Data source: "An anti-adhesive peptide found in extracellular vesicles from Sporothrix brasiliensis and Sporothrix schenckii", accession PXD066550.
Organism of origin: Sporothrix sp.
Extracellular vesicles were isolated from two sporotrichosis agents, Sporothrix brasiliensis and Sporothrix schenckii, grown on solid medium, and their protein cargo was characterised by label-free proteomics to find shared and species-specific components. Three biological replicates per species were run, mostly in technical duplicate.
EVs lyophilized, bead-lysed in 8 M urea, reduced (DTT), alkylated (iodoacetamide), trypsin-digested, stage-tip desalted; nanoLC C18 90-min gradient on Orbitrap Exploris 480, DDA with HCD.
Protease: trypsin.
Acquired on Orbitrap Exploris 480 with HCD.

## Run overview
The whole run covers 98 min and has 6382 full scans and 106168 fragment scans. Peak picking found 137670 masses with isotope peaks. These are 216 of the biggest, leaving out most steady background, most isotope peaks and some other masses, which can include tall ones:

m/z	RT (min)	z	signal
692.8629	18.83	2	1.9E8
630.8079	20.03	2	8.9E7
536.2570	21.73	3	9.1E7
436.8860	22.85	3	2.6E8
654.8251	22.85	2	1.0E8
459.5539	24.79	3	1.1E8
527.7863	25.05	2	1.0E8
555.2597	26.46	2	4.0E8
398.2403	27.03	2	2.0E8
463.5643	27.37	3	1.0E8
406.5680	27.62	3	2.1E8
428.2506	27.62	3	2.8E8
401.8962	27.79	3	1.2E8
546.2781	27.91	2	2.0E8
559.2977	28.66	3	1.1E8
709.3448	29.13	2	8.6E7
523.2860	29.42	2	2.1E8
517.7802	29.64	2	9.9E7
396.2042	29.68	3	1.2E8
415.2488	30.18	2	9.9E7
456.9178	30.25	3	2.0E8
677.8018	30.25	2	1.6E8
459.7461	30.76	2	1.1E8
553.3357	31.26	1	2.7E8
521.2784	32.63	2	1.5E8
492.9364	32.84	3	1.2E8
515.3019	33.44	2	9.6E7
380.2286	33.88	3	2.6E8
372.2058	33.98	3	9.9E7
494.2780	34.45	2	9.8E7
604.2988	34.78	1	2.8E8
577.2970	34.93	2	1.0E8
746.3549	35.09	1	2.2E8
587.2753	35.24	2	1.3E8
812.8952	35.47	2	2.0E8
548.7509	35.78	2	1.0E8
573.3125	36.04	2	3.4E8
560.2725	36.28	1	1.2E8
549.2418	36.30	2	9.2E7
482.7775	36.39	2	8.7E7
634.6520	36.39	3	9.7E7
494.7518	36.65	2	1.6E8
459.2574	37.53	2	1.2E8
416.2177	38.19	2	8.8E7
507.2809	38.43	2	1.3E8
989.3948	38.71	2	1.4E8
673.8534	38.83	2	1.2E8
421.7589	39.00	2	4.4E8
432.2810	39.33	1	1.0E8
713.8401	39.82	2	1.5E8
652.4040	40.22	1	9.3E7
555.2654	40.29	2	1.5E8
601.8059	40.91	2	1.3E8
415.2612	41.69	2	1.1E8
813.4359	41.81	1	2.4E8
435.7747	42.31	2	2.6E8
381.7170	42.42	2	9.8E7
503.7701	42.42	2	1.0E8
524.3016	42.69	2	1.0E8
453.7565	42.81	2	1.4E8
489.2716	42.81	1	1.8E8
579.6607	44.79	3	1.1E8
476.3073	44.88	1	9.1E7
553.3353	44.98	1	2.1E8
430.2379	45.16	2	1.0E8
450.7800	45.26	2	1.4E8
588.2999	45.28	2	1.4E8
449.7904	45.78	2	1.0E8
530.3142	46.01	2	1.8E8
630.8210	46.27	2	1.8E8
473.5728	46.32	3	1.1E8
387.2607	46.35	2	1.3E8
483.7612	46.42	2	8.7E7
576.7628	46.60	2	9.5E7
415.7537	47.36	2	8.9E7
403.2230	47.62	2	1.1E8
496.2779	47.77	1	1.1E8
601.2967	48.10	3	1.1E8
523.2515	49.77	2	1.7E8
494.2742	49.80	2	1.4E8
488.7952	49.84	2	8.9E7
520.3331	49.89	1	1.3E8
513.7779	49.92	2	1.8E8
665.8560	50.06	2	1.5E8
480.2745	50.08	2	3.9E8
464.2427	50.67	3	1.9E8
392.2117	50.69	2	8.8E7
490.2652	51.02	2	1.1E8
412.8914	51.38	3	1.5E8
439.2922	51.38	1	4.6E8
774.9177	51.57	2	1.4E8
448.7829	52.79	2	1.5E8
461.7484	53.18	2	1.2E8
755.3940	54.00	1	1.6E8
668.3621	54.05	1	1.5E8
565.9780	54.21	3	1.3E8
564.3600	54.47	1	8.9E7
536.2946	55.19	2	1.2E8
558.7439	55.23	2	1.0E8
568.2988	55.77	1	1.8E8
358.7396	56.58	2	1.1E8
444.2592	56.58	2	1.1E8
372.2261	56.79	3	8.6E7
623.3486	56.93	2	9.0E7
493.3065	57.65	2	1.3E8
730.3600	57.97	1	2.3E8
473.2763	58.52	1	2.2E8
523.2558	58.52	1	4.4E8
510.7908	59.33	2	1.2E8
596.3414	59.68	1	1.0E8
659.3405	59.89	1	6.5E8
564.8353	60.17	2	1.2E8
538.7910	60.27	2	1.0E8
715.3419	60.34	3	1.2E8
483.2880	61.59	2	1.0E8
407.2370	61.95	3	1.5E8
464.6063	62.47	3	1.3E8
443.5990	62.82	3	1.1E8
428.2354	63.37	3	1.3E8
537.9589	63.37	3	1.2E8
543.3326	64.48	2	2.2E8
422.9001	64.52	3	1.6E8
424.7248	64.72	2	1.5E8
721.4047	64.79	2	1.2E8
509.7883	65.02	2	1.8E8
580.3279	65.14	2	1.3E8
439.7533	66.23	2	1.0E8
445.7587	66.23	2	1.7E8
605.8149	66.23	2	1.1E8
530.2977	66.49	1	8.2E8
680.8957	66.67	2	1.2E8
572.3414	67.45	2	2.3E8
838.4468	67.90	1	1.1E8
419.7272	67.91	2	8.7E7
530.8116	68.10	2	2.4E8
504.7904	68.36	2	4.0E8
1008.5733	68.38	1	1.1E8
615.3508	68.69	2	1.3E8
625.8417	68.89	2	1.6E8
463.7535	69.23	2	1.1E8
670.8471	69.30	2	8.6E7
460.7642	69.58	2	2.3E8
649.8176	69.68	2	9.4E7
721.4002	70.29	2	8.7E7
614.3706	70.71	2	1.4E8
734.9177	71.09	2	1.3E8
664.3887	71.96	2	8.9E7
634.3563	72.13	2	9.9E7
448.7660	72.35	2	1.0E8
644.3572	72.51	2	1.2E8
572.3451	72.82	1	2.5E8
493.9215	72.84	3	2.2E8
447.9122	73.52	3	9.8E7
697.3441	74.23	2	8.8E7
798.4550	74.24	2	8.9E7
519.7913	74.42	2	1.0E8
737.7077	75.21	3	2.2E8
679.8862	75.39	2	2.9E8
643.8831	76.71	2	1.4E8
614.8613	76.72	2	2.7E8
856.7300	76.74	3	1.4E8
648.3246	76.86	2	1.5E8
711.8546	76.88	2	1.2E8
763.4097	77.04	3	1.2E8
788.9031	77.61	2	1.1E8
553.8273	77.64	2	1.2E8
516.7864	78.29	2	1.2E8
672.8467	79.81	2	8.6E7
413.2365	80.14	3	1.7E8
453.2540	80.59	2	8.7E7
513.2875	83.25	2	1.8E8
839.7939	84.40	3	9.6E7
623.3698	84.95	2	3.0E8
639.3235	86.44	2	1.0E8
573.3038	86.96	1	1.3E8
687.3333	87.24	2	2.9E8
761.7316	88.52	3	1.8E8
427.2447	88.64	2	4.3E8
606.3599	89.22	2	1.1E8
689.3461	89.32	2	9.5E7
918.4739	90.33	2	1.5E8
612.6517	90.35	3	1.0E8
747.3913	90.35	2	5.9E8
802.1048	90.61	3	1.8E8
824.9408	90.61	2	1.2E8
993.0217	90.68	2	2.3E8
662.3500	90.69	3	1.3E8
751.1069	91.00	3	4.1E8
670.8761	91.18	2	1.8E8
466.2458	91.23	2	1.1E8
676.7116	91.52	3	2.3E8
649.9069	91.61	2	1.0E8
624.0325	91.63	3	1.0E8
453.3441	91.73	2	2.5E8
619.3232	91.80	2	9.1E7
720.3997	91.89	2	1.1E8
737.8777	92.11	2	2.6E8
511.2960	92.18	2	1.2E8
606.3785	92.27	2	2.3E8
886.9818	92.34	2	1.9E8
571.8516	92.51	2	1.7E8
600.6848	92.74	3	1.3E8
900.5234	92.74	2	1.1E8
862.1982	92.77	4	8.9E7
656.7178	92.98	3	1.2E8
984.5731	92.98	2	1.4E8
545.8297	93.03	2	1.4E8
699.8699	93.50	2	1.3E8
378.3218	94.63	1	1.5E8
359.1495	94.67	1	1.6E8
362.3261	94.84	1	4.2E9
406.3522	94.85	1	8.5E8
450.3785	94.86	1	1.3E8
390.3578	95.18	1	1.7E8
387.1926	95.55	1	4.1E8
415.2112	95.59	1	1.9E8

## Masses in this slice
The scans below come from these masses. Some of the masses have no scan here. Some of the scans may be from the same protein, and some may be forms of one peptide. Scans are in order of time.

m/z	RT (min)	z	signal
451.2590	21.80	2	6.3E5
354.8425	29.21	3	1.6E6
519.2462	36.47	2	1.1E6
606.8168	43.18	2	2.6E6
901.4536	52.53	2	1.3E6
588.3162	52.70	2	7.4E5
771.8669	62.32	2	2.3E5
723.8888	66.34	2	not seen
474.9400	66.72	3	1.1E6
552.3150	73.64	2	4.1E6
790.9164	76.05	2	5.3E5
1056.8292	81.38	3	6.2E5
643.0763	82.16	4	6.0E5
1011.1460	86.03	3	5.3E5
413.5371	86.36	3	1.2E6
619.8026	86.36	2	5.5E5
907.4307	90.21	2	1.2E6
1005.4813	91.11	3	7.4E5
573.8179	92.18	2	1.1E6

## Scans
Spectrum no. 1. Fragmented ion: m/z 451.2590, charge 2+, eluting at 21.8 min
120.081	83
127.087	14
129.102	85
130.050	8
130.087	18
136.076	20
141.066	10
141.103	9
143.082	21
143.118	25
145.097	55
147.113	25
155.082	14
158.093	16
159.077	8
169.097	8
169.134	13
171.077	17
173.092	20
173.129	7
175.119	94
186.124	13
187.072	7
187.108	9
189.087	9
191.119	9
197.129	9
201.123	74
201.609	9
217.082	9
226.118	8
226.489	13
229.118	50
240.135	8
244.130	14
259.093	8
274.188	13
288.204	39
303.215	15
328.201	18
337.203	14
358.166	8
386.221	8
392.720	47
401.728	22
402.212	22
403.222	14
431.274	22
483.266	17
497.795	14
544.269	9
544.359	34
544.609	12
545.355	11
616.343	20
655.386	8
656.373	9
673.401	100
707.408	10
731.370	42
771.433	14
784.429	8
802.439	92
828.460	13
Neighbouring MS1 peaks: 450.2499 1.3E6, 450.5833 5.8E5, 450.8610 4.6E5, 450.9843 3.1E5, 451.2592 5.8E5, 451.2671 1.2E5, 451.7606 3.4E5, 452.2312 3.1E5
Fragment annotation: 147.113 y1+, 303.215 y2+, 431.274 y3+, 544.359 y4+, 673.401 y5+, 337.203 y5++, 802.439 y6+, 401.728 y6++, 229.118 b2+, 358.166 b3+, 129.102 y1-H2O+, 130.087 y1-NH3+, 655.386 y5-H2O+, 656.373 y5-NH3+, 328.201 y5-H2O++, 784.429 y6-H2O+, 392.720 y6-H2O++, 201.123 a2+
Hits: {"VEELQRK": 0.65, "EVELQRK": 0.05}

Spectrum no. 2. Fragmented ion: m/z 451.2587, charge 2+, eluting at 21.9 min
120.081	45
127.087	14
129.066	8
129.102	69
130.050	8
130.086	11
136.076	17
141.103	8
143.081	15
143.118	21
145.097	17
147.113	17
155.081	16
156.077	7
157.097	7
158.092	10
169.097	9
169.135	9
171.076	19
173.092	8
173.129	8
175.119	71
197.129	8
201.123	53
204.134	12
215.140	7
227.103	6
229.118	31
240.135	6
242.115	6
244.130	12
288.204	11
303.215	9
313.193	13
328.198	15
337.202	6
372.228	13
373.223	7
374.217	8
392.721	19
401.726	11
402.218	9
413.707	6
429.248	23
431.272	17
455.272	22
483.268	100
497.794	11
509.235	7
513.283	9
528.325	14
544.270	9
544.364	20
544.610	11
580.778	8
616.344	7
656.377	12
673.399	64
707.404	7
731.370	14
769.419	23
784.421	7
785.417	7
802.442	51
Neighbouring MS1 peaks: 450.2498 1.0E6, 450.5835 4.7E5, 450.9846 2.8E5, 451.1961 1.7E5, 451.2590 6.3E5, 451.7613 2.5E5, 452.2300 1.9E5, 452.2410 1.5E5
Fragment annotation: 147.113 y1+, 303.215 y2+, 431.272 y3+, 544.364 y4+, 673.399 y5+, 337.202 y5++, 802.442 y6+, 401.726 y6++, 229.118 b2+, 129.102 y1-H2O+, 130.086 y1-NH3+, 656.377 y5-NH3+, 328.198 y5-H2O++, 785.417 y6-NH3+, 392.721 y6-H2O++, 201.123 a2+
Hits: {"VEELQRK": 0.55, "EVELQRK": 0.15}

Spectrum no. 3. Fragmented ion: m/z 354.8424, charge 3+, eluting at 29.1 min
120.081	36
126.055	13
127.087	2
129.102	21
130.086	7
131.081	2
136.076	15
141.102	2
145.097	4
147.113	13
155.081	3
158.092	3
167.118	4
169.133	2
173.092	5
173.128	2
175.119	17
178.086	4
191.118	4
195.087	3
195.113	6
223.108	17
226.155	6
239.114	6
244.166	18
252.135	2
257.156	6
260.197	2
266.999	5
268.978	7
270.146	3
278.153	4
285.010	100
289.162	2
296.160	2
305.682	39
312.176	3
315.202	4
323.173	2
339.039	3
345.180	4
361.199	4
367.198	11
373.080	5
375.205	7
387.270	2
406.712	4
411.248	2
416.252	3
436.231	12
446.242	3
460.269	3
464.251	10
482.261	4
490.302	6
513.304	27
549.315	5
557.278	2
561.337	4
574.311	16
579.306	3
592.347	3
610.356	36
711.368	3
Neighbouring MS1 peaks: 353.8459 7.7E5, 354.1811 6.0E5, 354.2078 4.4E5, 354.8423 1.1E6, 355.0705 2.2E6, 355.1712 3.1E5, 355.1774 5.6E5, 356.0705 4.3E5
Fragment annotation: 175.119 y1+, 361.199 y2+, 460.269 y3+, 574.311 y4+, 711.368 y5+, 406.712 y6++, 158.092 y1-NH3+, 223.108 a2+, 136.076 immonium Y
Hits: {"SYTHNVWR": 0.90}

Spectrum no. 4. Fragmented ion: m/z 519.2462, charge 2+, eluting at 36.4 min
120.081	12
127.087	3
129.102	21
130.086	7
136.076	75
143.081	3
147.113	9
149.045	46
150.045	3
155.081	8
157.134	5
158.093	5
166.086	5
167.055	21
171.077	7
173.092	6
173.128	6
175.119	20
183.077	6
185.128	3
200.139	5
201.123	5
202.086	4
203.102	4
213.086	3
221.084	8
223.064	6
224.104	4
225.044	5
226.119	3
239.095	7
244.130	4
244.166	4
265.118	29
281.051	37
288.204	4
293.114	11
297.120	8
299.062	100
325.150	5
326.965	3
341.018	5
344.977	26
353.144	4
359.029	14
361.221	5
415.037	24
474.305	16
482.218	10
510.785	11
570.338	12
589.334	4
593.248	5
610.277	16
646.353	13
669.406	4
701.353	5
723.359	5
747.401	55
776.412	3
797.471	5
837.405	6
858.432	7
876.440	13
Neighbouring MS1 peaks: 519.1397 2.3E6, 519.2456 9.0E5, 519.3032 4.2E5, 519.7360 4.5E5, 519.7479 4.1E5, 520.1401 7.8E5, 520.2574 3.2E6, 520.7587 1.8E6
Fragment annotation: 175.119 y1+, 482.218 y3+, 610.277 y4+, 723.359 y5+, 837.405 y6+, 158.093 y1-NH3+, 593.248 y4-NH3+, 183.077 b2-H2O+, 297.120 b3-H2O+, 173.092 a2+, 120.081 immonium F
Hits: {"EANIQFC[+57.0215]R": 0.90}

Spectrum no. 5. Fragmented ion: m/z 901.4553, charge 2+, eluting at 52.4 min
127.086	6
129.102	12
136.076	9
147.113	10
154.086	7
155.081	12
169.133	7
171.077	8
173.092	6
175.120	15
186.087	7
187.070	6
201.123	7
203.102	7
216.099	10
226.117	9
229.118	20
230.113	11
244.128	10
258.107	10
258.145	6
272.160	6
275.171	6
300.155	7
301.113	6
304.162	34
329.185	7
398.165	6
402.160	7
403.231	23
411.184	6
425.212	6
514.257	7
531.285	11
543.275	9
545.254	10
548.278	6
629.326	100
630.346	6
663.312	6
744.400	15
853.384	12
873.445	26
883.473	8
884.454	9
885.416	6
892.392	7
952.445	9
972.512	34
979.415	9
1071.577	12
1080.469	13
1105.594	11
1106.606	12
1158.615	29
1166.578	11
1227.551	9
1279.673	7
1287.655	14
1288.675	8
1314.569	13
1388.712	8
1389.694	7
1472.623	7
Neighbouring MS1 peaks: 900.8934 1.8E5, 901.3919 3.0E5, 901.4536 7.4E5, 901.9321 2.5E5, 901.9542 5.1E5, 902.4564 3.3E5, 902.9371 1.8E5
Fragment annotation: none made
Hits: no confident match

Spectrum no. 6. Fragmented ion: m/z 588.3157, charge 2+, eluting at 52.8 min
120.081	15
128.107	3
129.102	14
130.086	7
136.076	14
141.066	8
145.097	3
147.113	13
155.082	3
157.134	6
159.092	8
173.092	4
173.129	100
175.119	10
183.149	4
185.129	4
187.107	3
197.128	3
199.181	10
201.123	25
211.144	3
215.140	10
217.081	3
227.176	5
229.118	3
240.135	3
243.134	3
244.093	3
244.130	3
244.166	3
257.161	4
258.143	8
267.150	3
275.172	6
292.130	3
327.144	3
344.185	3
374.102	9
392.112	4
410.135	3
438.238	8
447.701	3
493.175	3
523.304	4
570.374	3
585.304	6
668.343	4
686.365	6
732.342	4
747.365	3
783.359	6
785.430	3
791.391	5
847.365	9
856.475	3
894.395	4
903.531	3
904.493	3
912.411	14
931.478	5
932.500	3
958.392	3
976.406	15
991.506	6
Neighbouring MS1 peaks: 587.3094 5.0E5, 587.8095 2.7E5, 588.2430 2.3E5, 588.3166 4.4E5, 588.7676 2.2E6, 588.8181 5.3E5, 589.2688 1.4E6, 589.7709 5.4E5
Fragment annotation: 175.119 y1+, 523.304 y5+, 686.365 y6+, 785.430 y7+, 856.475 y8+, 173.092 b2+, 155.082 b2-H2O+, 145.097 a2+, 120.081 immonium F, 136.076 immonium Y
Hits: {"TAFAVYGPPPR": 0.85}

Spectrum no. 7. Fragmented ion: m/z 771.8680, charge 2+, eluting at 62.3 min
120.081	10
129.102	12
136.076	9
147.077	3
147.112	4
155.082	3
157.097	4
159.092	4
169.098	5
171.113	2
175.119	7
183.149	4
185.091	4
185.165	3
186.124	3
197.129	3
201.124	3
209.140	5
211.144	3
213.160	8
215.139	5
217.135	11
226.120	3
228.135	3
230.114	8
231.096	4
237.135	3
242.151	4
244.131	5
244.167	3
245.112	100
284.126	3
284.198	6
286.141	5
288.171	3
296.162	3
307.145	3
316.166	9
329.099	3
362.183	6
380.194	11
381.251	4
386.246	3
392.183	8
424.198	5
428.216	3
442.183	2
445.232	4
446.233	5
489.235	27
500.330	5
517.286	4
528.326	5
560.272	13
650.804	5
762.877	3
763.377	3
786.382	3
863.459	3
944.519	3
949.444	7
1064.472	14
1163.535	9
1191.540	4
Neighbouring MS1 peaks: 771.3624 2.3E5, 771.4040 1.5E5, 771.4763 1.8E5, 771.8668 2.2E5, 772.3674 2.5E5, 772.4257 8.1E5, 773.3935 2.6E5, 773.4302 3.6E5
Fragment annotation: 175.119 y1+, 786.382 y6+, 949.444 y7+, 1064.472 y8+, 1163.535 y9+, 650.804 y10++, 380.194 b3+, 362.183 b3-H2O+, 215.139 a2+, 136.076 immonium Y
Hits: {"ELHVDYYEVYGR": 0.99}

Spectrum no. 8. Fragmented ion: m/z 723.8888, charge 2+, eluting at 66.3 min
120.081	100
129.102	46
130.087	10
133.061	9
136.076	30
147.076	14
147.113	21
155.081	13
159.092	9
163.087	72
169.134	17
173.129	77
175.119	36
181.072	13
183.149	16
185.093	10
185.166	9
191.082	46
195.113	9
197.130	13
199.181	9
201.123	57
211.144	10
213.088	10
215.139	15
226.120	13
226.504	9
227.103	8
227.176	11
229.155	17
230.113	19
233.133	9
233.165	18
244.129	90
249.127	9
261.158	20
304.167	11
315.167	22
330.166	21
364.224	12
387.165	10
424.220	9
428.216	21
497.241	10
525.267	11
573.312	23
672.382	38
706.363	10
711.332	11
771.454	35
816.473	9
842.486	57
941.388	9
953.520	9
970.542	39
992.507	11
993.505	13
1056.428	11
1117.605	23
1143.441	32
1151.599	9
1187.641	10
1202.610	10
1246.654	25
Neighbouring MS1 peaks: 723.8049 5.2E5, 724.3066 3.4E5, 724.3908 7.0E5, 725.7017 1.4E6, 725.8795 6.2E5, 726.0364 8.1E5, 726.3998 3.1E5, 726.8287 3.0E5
Fragment annotation: 175.119 y1+, 573.312 y5+, 672.382 y6+, 771.454 y7+, 842.486 y8+, 970.542 y9+, 1117.605 y10+, 1246.654 y11+, 201.123 b2+, 330.166 b3+, 953.520 y9-NH3+, 173.129 a2+, 120.081 immonium F
Hits: {"TVEFQAVVQQAAR": 0.99}

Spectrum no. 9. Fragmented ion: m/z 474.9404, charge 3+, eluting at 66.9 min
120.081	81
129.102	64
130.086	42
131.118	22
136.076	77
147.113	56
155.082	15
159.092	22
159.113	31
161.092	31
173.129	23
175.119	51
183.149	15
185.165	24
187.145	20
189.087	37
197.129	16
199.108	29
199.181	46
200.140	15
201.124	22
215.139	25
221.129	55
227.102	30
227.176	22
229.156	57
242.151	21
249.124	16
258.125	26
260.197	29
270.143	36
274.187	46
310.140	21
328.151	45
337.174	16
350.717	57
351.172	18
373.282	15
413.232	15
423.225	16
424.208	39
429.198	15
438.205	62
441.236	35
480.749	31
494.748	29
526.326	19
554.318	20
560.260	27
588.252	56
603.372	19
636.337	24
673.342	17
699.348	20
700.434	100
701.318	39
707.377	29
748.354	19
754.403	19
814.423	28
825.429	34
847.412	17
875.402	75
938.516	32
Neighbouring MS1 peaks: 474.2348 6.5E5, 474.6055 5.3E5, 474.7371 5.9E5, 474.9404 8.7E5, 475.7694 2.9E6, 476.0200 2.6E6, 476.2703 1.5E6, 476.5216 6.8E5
Fragment annotation: 175.119 y1+, 274.187 y2+, 754.403 y6+, 825.429 y7+, 938.516 y8+, 227.176 b2+, 199.181 a2+, 159.092 immonium W
Hits: {"LLAWLANQHTVR selected as M+1": 0.80}

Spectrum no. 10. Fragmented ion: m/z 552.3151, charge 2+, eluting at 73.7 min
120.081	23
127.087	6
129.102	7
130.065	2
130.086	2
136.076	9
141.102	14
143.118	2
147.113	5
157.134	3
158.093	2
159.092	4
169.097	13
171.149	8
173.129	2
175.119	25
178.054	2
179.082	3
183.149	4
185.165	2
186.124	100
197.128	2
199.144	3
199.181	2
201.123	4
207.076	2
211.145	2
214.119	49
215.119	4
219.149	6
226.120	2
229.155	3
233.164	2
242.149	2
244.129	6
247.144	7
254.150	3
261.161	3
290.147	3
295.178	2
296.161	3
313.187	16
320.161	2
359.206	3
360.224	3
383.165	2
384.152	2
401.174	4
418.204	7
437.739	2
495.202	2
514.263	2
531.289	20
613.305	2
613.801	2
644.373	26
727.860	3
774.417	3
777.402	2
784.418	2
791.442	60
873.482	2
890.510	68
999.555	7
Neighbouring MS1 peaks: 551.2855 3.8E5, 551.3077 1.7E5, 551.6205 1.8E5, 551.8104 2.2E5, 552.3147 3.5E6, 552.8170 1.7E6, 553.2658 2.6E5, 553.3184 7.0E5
Fragment annotation: 175.119 y1+, 290.147 y2+, 418.204 y3+, 531.289 y4+, 644.373 y5+, 791.442 y6+, 890.510 y7+, 214.119 b2+, 313.187 b3+, 158.093 y1-NH3+, 401.174 y3-NH3+, 514.263 y4-NH3+, 774.417 y6-NH3+, 873.482 y7-NH3+, 295.178 b3-H2O+, 296.161 b3-NH3+, 186.124 a2+, 171.149 internal VV-CO, 199.144 internal VV, 219.149 internal VF-CO, 233.164 internal FL-CO, 242.149 internal LQ, 247.144 internal VF, 261.161 internal FL, 120.081 immonium F
Hits: {"NVVFLLQDR": 0.99}

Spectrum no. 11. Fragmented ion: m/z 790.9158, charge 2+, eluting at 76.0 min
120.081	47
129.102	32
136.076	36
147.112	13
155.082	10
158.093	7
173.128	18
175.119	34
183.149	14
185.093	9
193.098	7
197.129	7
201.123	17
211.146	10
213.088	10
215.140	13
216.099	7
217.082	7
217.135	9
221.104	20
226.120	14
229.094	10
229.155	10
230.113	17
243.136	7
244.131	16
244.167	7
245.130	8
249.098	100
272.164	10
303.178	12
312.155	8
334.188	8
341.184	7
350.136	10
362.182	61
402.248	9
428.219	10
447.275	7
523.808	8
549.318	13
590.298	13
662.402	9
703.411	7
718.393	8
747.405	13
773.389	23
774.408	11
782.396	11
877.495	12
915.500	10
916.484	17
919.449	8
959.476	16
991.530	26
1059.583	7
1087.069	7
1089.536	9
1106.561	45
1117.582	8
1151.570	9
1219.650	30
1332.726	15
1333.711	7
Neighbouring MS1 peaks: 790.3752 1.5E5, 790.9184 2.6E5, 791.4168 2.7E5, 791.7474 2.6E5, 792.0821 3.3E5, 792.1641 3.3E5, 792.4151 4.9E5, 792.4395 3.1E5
Fragment annotation: 175.119 y1+, 303.178 y2+, 402.248 y3+, 549.318 y4+, 662.402 y5+, 877.495 y7+, 991.530 y8+, 1106.561 y9+, 1219.650 y10+, 1332.726 y11+, 249.098 b2+, 362.182 b3+, 590.298 b5+, 158.093 y1-NH3+, 1089.536 y9-NH3+, 221.104 a2+, 334.188 a3+, 782.396 prec-NH3++, 216.099 internal SQ, 120.081 immonium F
Hits: {"[-17.0265]-QHLLDNSQLFVQR": 0.99}

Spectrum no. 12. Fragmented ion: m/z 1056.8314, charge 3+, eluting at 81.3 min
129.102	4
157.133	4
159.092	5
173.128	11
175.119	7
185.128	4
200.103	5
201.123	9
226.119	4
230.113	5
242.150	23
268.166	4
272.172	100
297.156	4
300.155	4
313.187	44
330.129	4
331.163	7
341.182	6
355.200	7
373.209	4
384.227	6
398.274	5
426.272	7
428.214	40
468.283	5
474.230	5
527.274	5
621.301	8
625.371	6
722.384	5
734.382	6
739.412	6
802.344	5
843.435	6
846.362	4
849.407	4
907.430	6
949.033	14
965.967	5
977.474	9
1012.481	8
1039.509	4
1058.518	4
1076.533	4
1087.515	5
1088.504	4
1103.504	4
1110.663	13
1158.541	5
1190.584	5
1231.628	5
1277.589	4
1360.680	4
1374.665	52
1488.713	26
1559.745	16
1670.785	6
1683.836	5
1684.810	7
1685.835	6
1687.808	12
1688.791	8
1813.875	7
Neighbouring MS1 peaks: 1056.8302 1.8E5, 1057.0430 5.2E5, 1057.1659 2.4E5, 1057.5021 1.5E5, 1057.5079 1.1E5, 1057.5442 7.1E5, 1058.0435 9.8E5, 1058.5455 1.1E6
Fragment annotation: 846.362 y6+, 1087.515 y9+, 1158.541 y10+, 1488.713 y14+, 1813.875 y17+, 907.430 y17++, 201.123 b2+, 373.209 b4+, 129.102 y1-H2O+, 1012.481 y8-H2O+, 977.474 y19-H2O++, 355.200 b4-H2O+, 468.283 b5-H2O+, 173.128 a2+
Hits: {"TVATILC[+57.0215]YNC[+57.0215]GTPIDGTTAAGAIC[+57.0215]HEC[+57.0215]IK selected as M+1": 0.90}

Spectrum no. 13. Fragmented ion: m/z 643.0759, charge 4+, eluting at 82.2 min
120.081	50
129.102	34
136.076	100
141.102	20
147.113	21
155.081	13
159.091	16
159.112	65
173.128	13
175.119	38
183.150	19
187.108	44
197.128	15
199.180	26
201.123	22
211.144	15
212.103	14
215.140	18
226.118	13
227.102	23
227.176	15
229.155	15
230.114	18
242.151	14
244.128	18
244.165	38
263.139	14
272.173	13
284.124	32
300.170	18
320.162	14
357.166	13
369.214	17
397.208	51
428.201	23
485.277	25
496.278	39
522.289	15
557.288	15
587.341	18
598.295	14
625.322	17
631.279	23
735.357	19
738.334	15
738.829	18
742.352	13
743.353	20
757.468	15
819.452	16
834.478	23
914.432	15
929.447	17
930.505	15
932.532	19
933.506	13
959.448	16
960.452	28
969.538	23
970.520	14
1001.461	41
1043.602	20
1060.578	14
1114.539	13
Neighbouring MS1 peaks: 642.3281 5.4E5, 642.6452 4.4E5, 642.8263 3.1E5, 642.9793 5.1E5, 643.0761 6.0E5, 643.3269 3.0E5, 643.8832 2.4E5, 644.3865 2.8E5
Fragment annotation: 175.119 y1+, 914.432 y8+, 1001.461 y9+, 1114.539 y10+, 187.108 b2+, 959.448 y17-H2O++, 159.112 a2+, 743.353 internal PIHMTY, 136.076 immonium Y
Hits: {"SVVPIHMTYSPELISEDIHSGTR selected as M+1": 0.90}

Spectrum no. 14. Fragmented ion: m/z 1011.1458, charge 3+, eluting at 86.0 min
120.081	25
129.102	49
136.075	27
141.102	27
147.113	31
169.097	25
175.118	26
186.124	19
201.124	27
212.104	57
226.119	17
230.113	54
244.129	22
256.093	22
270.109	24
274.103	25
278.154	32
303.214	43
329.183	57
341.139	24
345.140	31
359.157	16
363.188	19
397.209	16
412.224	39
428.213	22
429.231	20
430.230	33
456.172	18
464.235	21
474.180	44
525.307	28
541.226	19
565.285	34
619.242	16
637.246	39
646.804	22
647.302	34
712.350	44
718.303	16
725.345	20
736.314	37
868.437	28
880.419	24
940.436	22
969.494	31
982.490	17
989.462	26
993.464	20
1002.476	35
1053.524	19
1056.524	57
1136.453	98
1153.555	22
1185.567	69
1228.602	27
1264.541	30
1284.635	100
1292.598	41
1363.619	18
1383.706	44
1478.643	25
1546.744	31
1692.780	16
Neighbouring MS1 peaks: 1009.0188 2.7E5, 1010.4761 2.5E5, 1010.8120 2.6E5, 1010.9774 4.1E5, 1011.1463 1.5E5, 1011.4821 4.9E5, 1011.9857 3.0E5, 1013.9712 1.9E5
Fragment annotation: 175.118 y1+, 303.214 y2+, 880.419 y7+, 1292.598 y10+, 646.804 y10++, 989.462 y17++, 1153.555 y20++, 169.097 b2+, 226.119 b3+, 541.226 b6+, 725.345 b8+, 940.436 b10+, 1053.524 b11+, 1228.602 y10-CH4SO+, 141.102 a2+, 647.302 y10++ isotope
Hits: {"APGDAEAITNIVASGQQDPWESDM[+15.9949]LDKR selected as M+1": 0.90}

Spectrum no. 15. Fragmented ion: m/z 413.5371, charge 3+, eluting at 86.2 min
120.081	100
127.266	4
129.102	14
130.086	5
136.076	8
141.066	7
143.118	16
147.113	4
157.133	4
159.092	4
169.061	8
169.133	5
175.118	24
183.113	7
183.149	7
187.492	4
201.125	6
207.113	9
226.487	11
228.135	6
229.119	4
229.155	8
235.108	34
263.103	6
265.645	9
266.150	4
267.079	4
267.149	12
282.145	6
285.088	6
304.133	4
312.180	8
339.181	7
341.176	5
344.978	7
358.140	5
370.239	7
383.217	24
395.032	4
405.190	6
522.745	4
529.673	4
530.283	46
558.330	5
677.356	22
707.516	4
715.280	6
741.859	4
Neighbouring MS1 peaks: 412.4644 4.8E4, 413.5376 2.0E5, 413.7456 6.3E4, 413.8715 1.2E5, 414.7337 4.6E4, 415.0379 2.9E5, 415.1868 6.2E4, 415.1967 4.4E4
Fragment annotation: 175.118 y1+, 312.180 y2+, 383.217 y3+, 530.283 y4+, 265.645 y4++, 677.356 y5+, 339.181 y5++, 169.061 b2-H2O+, 282.145 b3-H2O+, 201.125 internal LD-CO, 229.119 internal LD, 235.108 internal DF-CO, 263.103 internal DF, 120.081 immonium F
Hits: {"EGLDFFFAHR": 0.85}

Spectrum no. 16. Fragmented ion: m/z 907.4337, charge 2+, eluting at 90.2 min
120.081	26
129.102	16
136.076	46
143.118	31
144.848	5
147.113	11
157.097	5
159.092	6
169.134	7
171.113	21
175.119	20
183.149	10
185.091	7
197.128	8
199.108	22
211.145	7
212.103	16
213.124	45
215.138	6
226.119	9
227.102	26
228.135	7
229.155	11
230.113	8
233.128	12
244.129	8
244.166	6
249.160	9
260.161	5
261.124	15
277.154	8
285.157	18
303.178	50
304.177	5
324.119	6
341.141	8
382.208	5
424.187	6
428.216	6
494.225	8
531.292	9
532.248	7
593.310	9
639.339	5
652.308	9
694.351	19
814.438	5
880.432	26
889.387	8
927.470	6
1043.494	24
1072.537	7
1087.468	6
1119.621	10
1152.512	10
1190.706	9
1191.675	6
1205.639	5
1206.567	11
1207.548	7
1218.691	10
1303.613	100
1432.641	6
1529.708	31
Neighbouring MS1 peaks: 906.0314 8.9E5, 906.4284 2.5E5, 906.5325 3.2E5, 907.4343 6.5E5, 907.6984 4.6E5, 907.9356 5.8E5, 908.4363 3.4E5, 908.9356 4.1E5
Fragment annotation: 175.119 y1+, 303.178 y2+, 531.292 y4+, 694.351 y5+, 880.432 y6+, 1043.494 y7+, 1206.567 y8+, 1303.613 y9+, 652.308 y9++, 1432.641 y10+, 1529.708 y11+, 171.113 b2+, 285.157 b3+, 382.208 b4+, 494.225 b5-NH3+, 143.118 a2+, 199.108 internal PE-CO, 212.103 internal NP, 227.102 internal PE, 228.135 internal LN, 233.128 internal PY-CO, 249.160 internal YL-CO, 261.124 internal PY, 277.154 internal YL, 424.187 internal PYY, 136.076 immonium Y, 159.092 immonium W
Hits: {"GLNPEPYYWYLDQR": 0.99}

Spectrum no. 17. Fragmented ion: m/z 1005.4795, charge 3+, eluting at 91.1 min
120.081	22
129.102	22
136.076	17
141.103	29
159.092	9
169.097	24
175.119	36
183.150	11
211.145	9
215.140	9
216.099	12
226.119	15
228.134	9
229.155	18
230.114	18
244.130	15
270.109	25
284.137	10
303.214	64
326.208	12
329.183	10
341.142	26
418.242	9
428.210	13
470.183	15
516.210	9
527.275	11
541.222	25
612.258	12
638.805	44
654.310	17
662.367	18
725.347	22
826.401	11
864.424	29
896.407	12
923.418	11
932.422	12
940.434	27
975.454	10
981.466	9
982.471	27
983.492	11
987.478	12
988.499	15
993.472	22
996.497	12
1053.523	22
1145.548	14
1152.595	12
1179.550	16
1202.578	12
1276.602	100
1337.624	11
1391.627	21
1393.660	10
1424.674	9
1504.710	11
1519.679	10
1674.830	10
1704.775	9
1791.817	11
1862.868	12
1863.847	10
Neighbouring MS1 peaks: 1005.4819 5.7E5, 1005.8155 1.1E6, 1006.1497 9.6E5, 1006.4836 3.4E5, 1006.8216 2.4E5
Fragment annotation: 175.119 y1+, 303.214 y2+, 418.242 y3+, 662.367 y5+, 864.424 y7+, 993.472 y8+, 1179.550 y9+, 1276.602 y10+, 638.805 y10++, 1391.627 y11+, 1519.679 y12+, 1704.775 y14+, 1791.817 y15+, 896.407 y15++, 981.466 y17++, 1145.548 y20++, 1337.624 y24++, 169.097 b2+, 226.119 b3+, 341.142 b4+, 541.222 b6+, 612.258 b7+, 725.347 b8+, 826.401 b9+, 940.434 b10+, 1053.523 b11+, 1152.595 b12+, 975.454 y8-H2O+, 923.418 b10-NH3+, 141.103 a2+, 215.140 internal IT, 216.099 internal TN, 228.134 internal NI, 244.130 internal DK, 270.109 internal PGD, 329.183 internal ITN, 159.092 immonium W
Hits: {"APGDAEAITNIVASGQQDPWESDMLDKR": 0.98}

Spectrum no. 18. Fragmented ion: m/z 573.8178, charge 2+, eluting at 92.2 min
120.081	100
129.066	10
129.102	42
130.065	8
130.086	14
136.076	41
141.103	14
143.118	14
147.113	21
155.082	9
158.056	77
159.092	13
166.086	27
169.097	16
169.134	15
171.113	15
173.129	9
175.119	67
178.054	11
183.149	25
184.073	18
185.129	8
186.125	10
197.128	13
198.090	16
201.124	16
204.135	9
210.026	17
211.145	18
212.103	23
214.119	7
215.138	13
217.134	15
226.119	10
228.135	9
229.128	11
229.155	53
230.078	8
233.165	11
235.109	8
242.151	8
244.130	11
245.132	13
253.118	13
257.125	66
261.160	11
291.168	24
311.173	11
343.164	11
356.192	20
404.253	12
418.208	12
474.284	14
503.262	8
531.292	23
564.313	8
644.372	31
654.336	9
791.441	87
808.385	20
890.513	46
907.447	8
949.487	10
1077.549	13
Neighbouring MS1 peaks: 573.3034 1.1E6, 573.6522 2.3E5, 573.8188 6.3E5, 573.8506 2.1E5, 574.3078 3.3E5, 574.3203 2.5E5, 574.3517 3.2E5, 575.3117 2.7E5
Against scan 10, the neutral mass is about 43.01 Da heavier. Recurring here: that scan's y1+, y3+, y4+, y5+, y6+ and y7+. Moved by the same mass: scan 10's b2+ to 257.125, b3+ to 356.192.
Fragment annotation: 175.119 y1+, 418.208 y3+, 531.292 y4+, 644.372 y5+, 791.441 y6+, 890.513 y7+, 158.056 b1+, 257.125 b2+, 356.192 b3+, 503.262 b4+, 229.128 a2+, 233.165 internal FL-CO, 242.151 internal LQ, 261.160 internal FL, 120.081 immonium F
Hits: {"[+43.0058]-NVVFLLQDR": 0.90}

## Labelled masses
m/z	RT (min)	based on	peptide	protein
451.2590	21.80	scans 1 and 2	VEELQRK (uncertain)	-
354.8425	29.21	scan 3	SYTHNVWR	NMD3
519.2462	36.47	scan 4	EANIQFC[+57.0215]R	NMD3
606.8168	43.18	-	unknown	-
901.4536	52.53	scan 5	unknown	-
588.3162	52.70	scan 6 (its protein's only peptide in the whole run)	TAFAVYGPPPR	Mitochondrial ribosomal protein (A0ABP0DD66) (rests on one peptide)
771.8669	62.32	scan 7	ELHVDYYEVYGR	asparagine--tRNA ligase (A0ABP0C0B1)
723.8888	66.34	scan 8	TVEFQAVVQQAAR	sed5
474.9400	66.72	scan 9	LLAWLANQHTVR selected as M+1 (uncertain)	asparagine--tRNA ligase (A0ABP0C0B1), if the peptide is right
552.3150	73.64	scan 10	NVVFLLQDR	sed5
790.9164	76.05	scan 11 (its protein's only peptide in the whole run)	[-17.0265]-QHLLDNSQLFVQR	GCN3 (rests on one peptide)
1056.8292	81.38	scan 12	TVATILC[+57.0215]YNC[+57.0215]GTPIDGTTAAGAIC[+57.0215]HEC[+57.0215]IK selected as M+1	a variant or close relative of NMD3
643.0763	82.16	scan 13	SVVPIHMTYSPELISEDIHSGTR selected as M+1	NMD3
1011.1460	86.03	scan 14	APGDAEAITNIVASGQQDPWESDM[+15.9949]LDKR selected as M+1	asparagine--tRNA ligase (A0ABP0C0B1)
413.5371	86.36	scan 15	EGLDFFFAHR	NMD3
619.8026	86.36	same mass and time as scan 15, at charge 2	EGLDFFFAHR	NMD3
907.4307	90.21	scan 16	GLNPEPYYWYLDQR	asparagine--tRNA ligase (A0ABP0C0B1)
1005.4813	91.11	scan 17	APGDAEAITNIVASGQQDPWESDMLDKR	asparagine--tRNA ligase (A0ABP0C0B1)
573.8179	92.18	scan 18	[+43.0058]-NVVFLLQDR	sed5

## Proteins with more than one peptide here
- Scans 3, 4, 12, 13 and 15: 5 peptides of 60S ribosomal export protein NMD3 (NMD3, A0ABP0D8S7, Sporothrix epigloea) or of its close relatives.
- Scans 7, 14, 16 and 17: 3 peptides of asparagine--tRNA ligase (SEUCBS140593_005895, A0ABP0C0B1, Sporothrix eucalyptigena). These scans cover residues 239-278 and 541-554 of its 596 residues. Scan 9 may belong here too.
- Scans 8, 10 and 18: 2 peptides of Integral membrane protein SED5 (sed5, A0ABP0B893, Sporothrix eucalyptigena). These scans cover residues 10-22 and 164-172 of its 380 residues.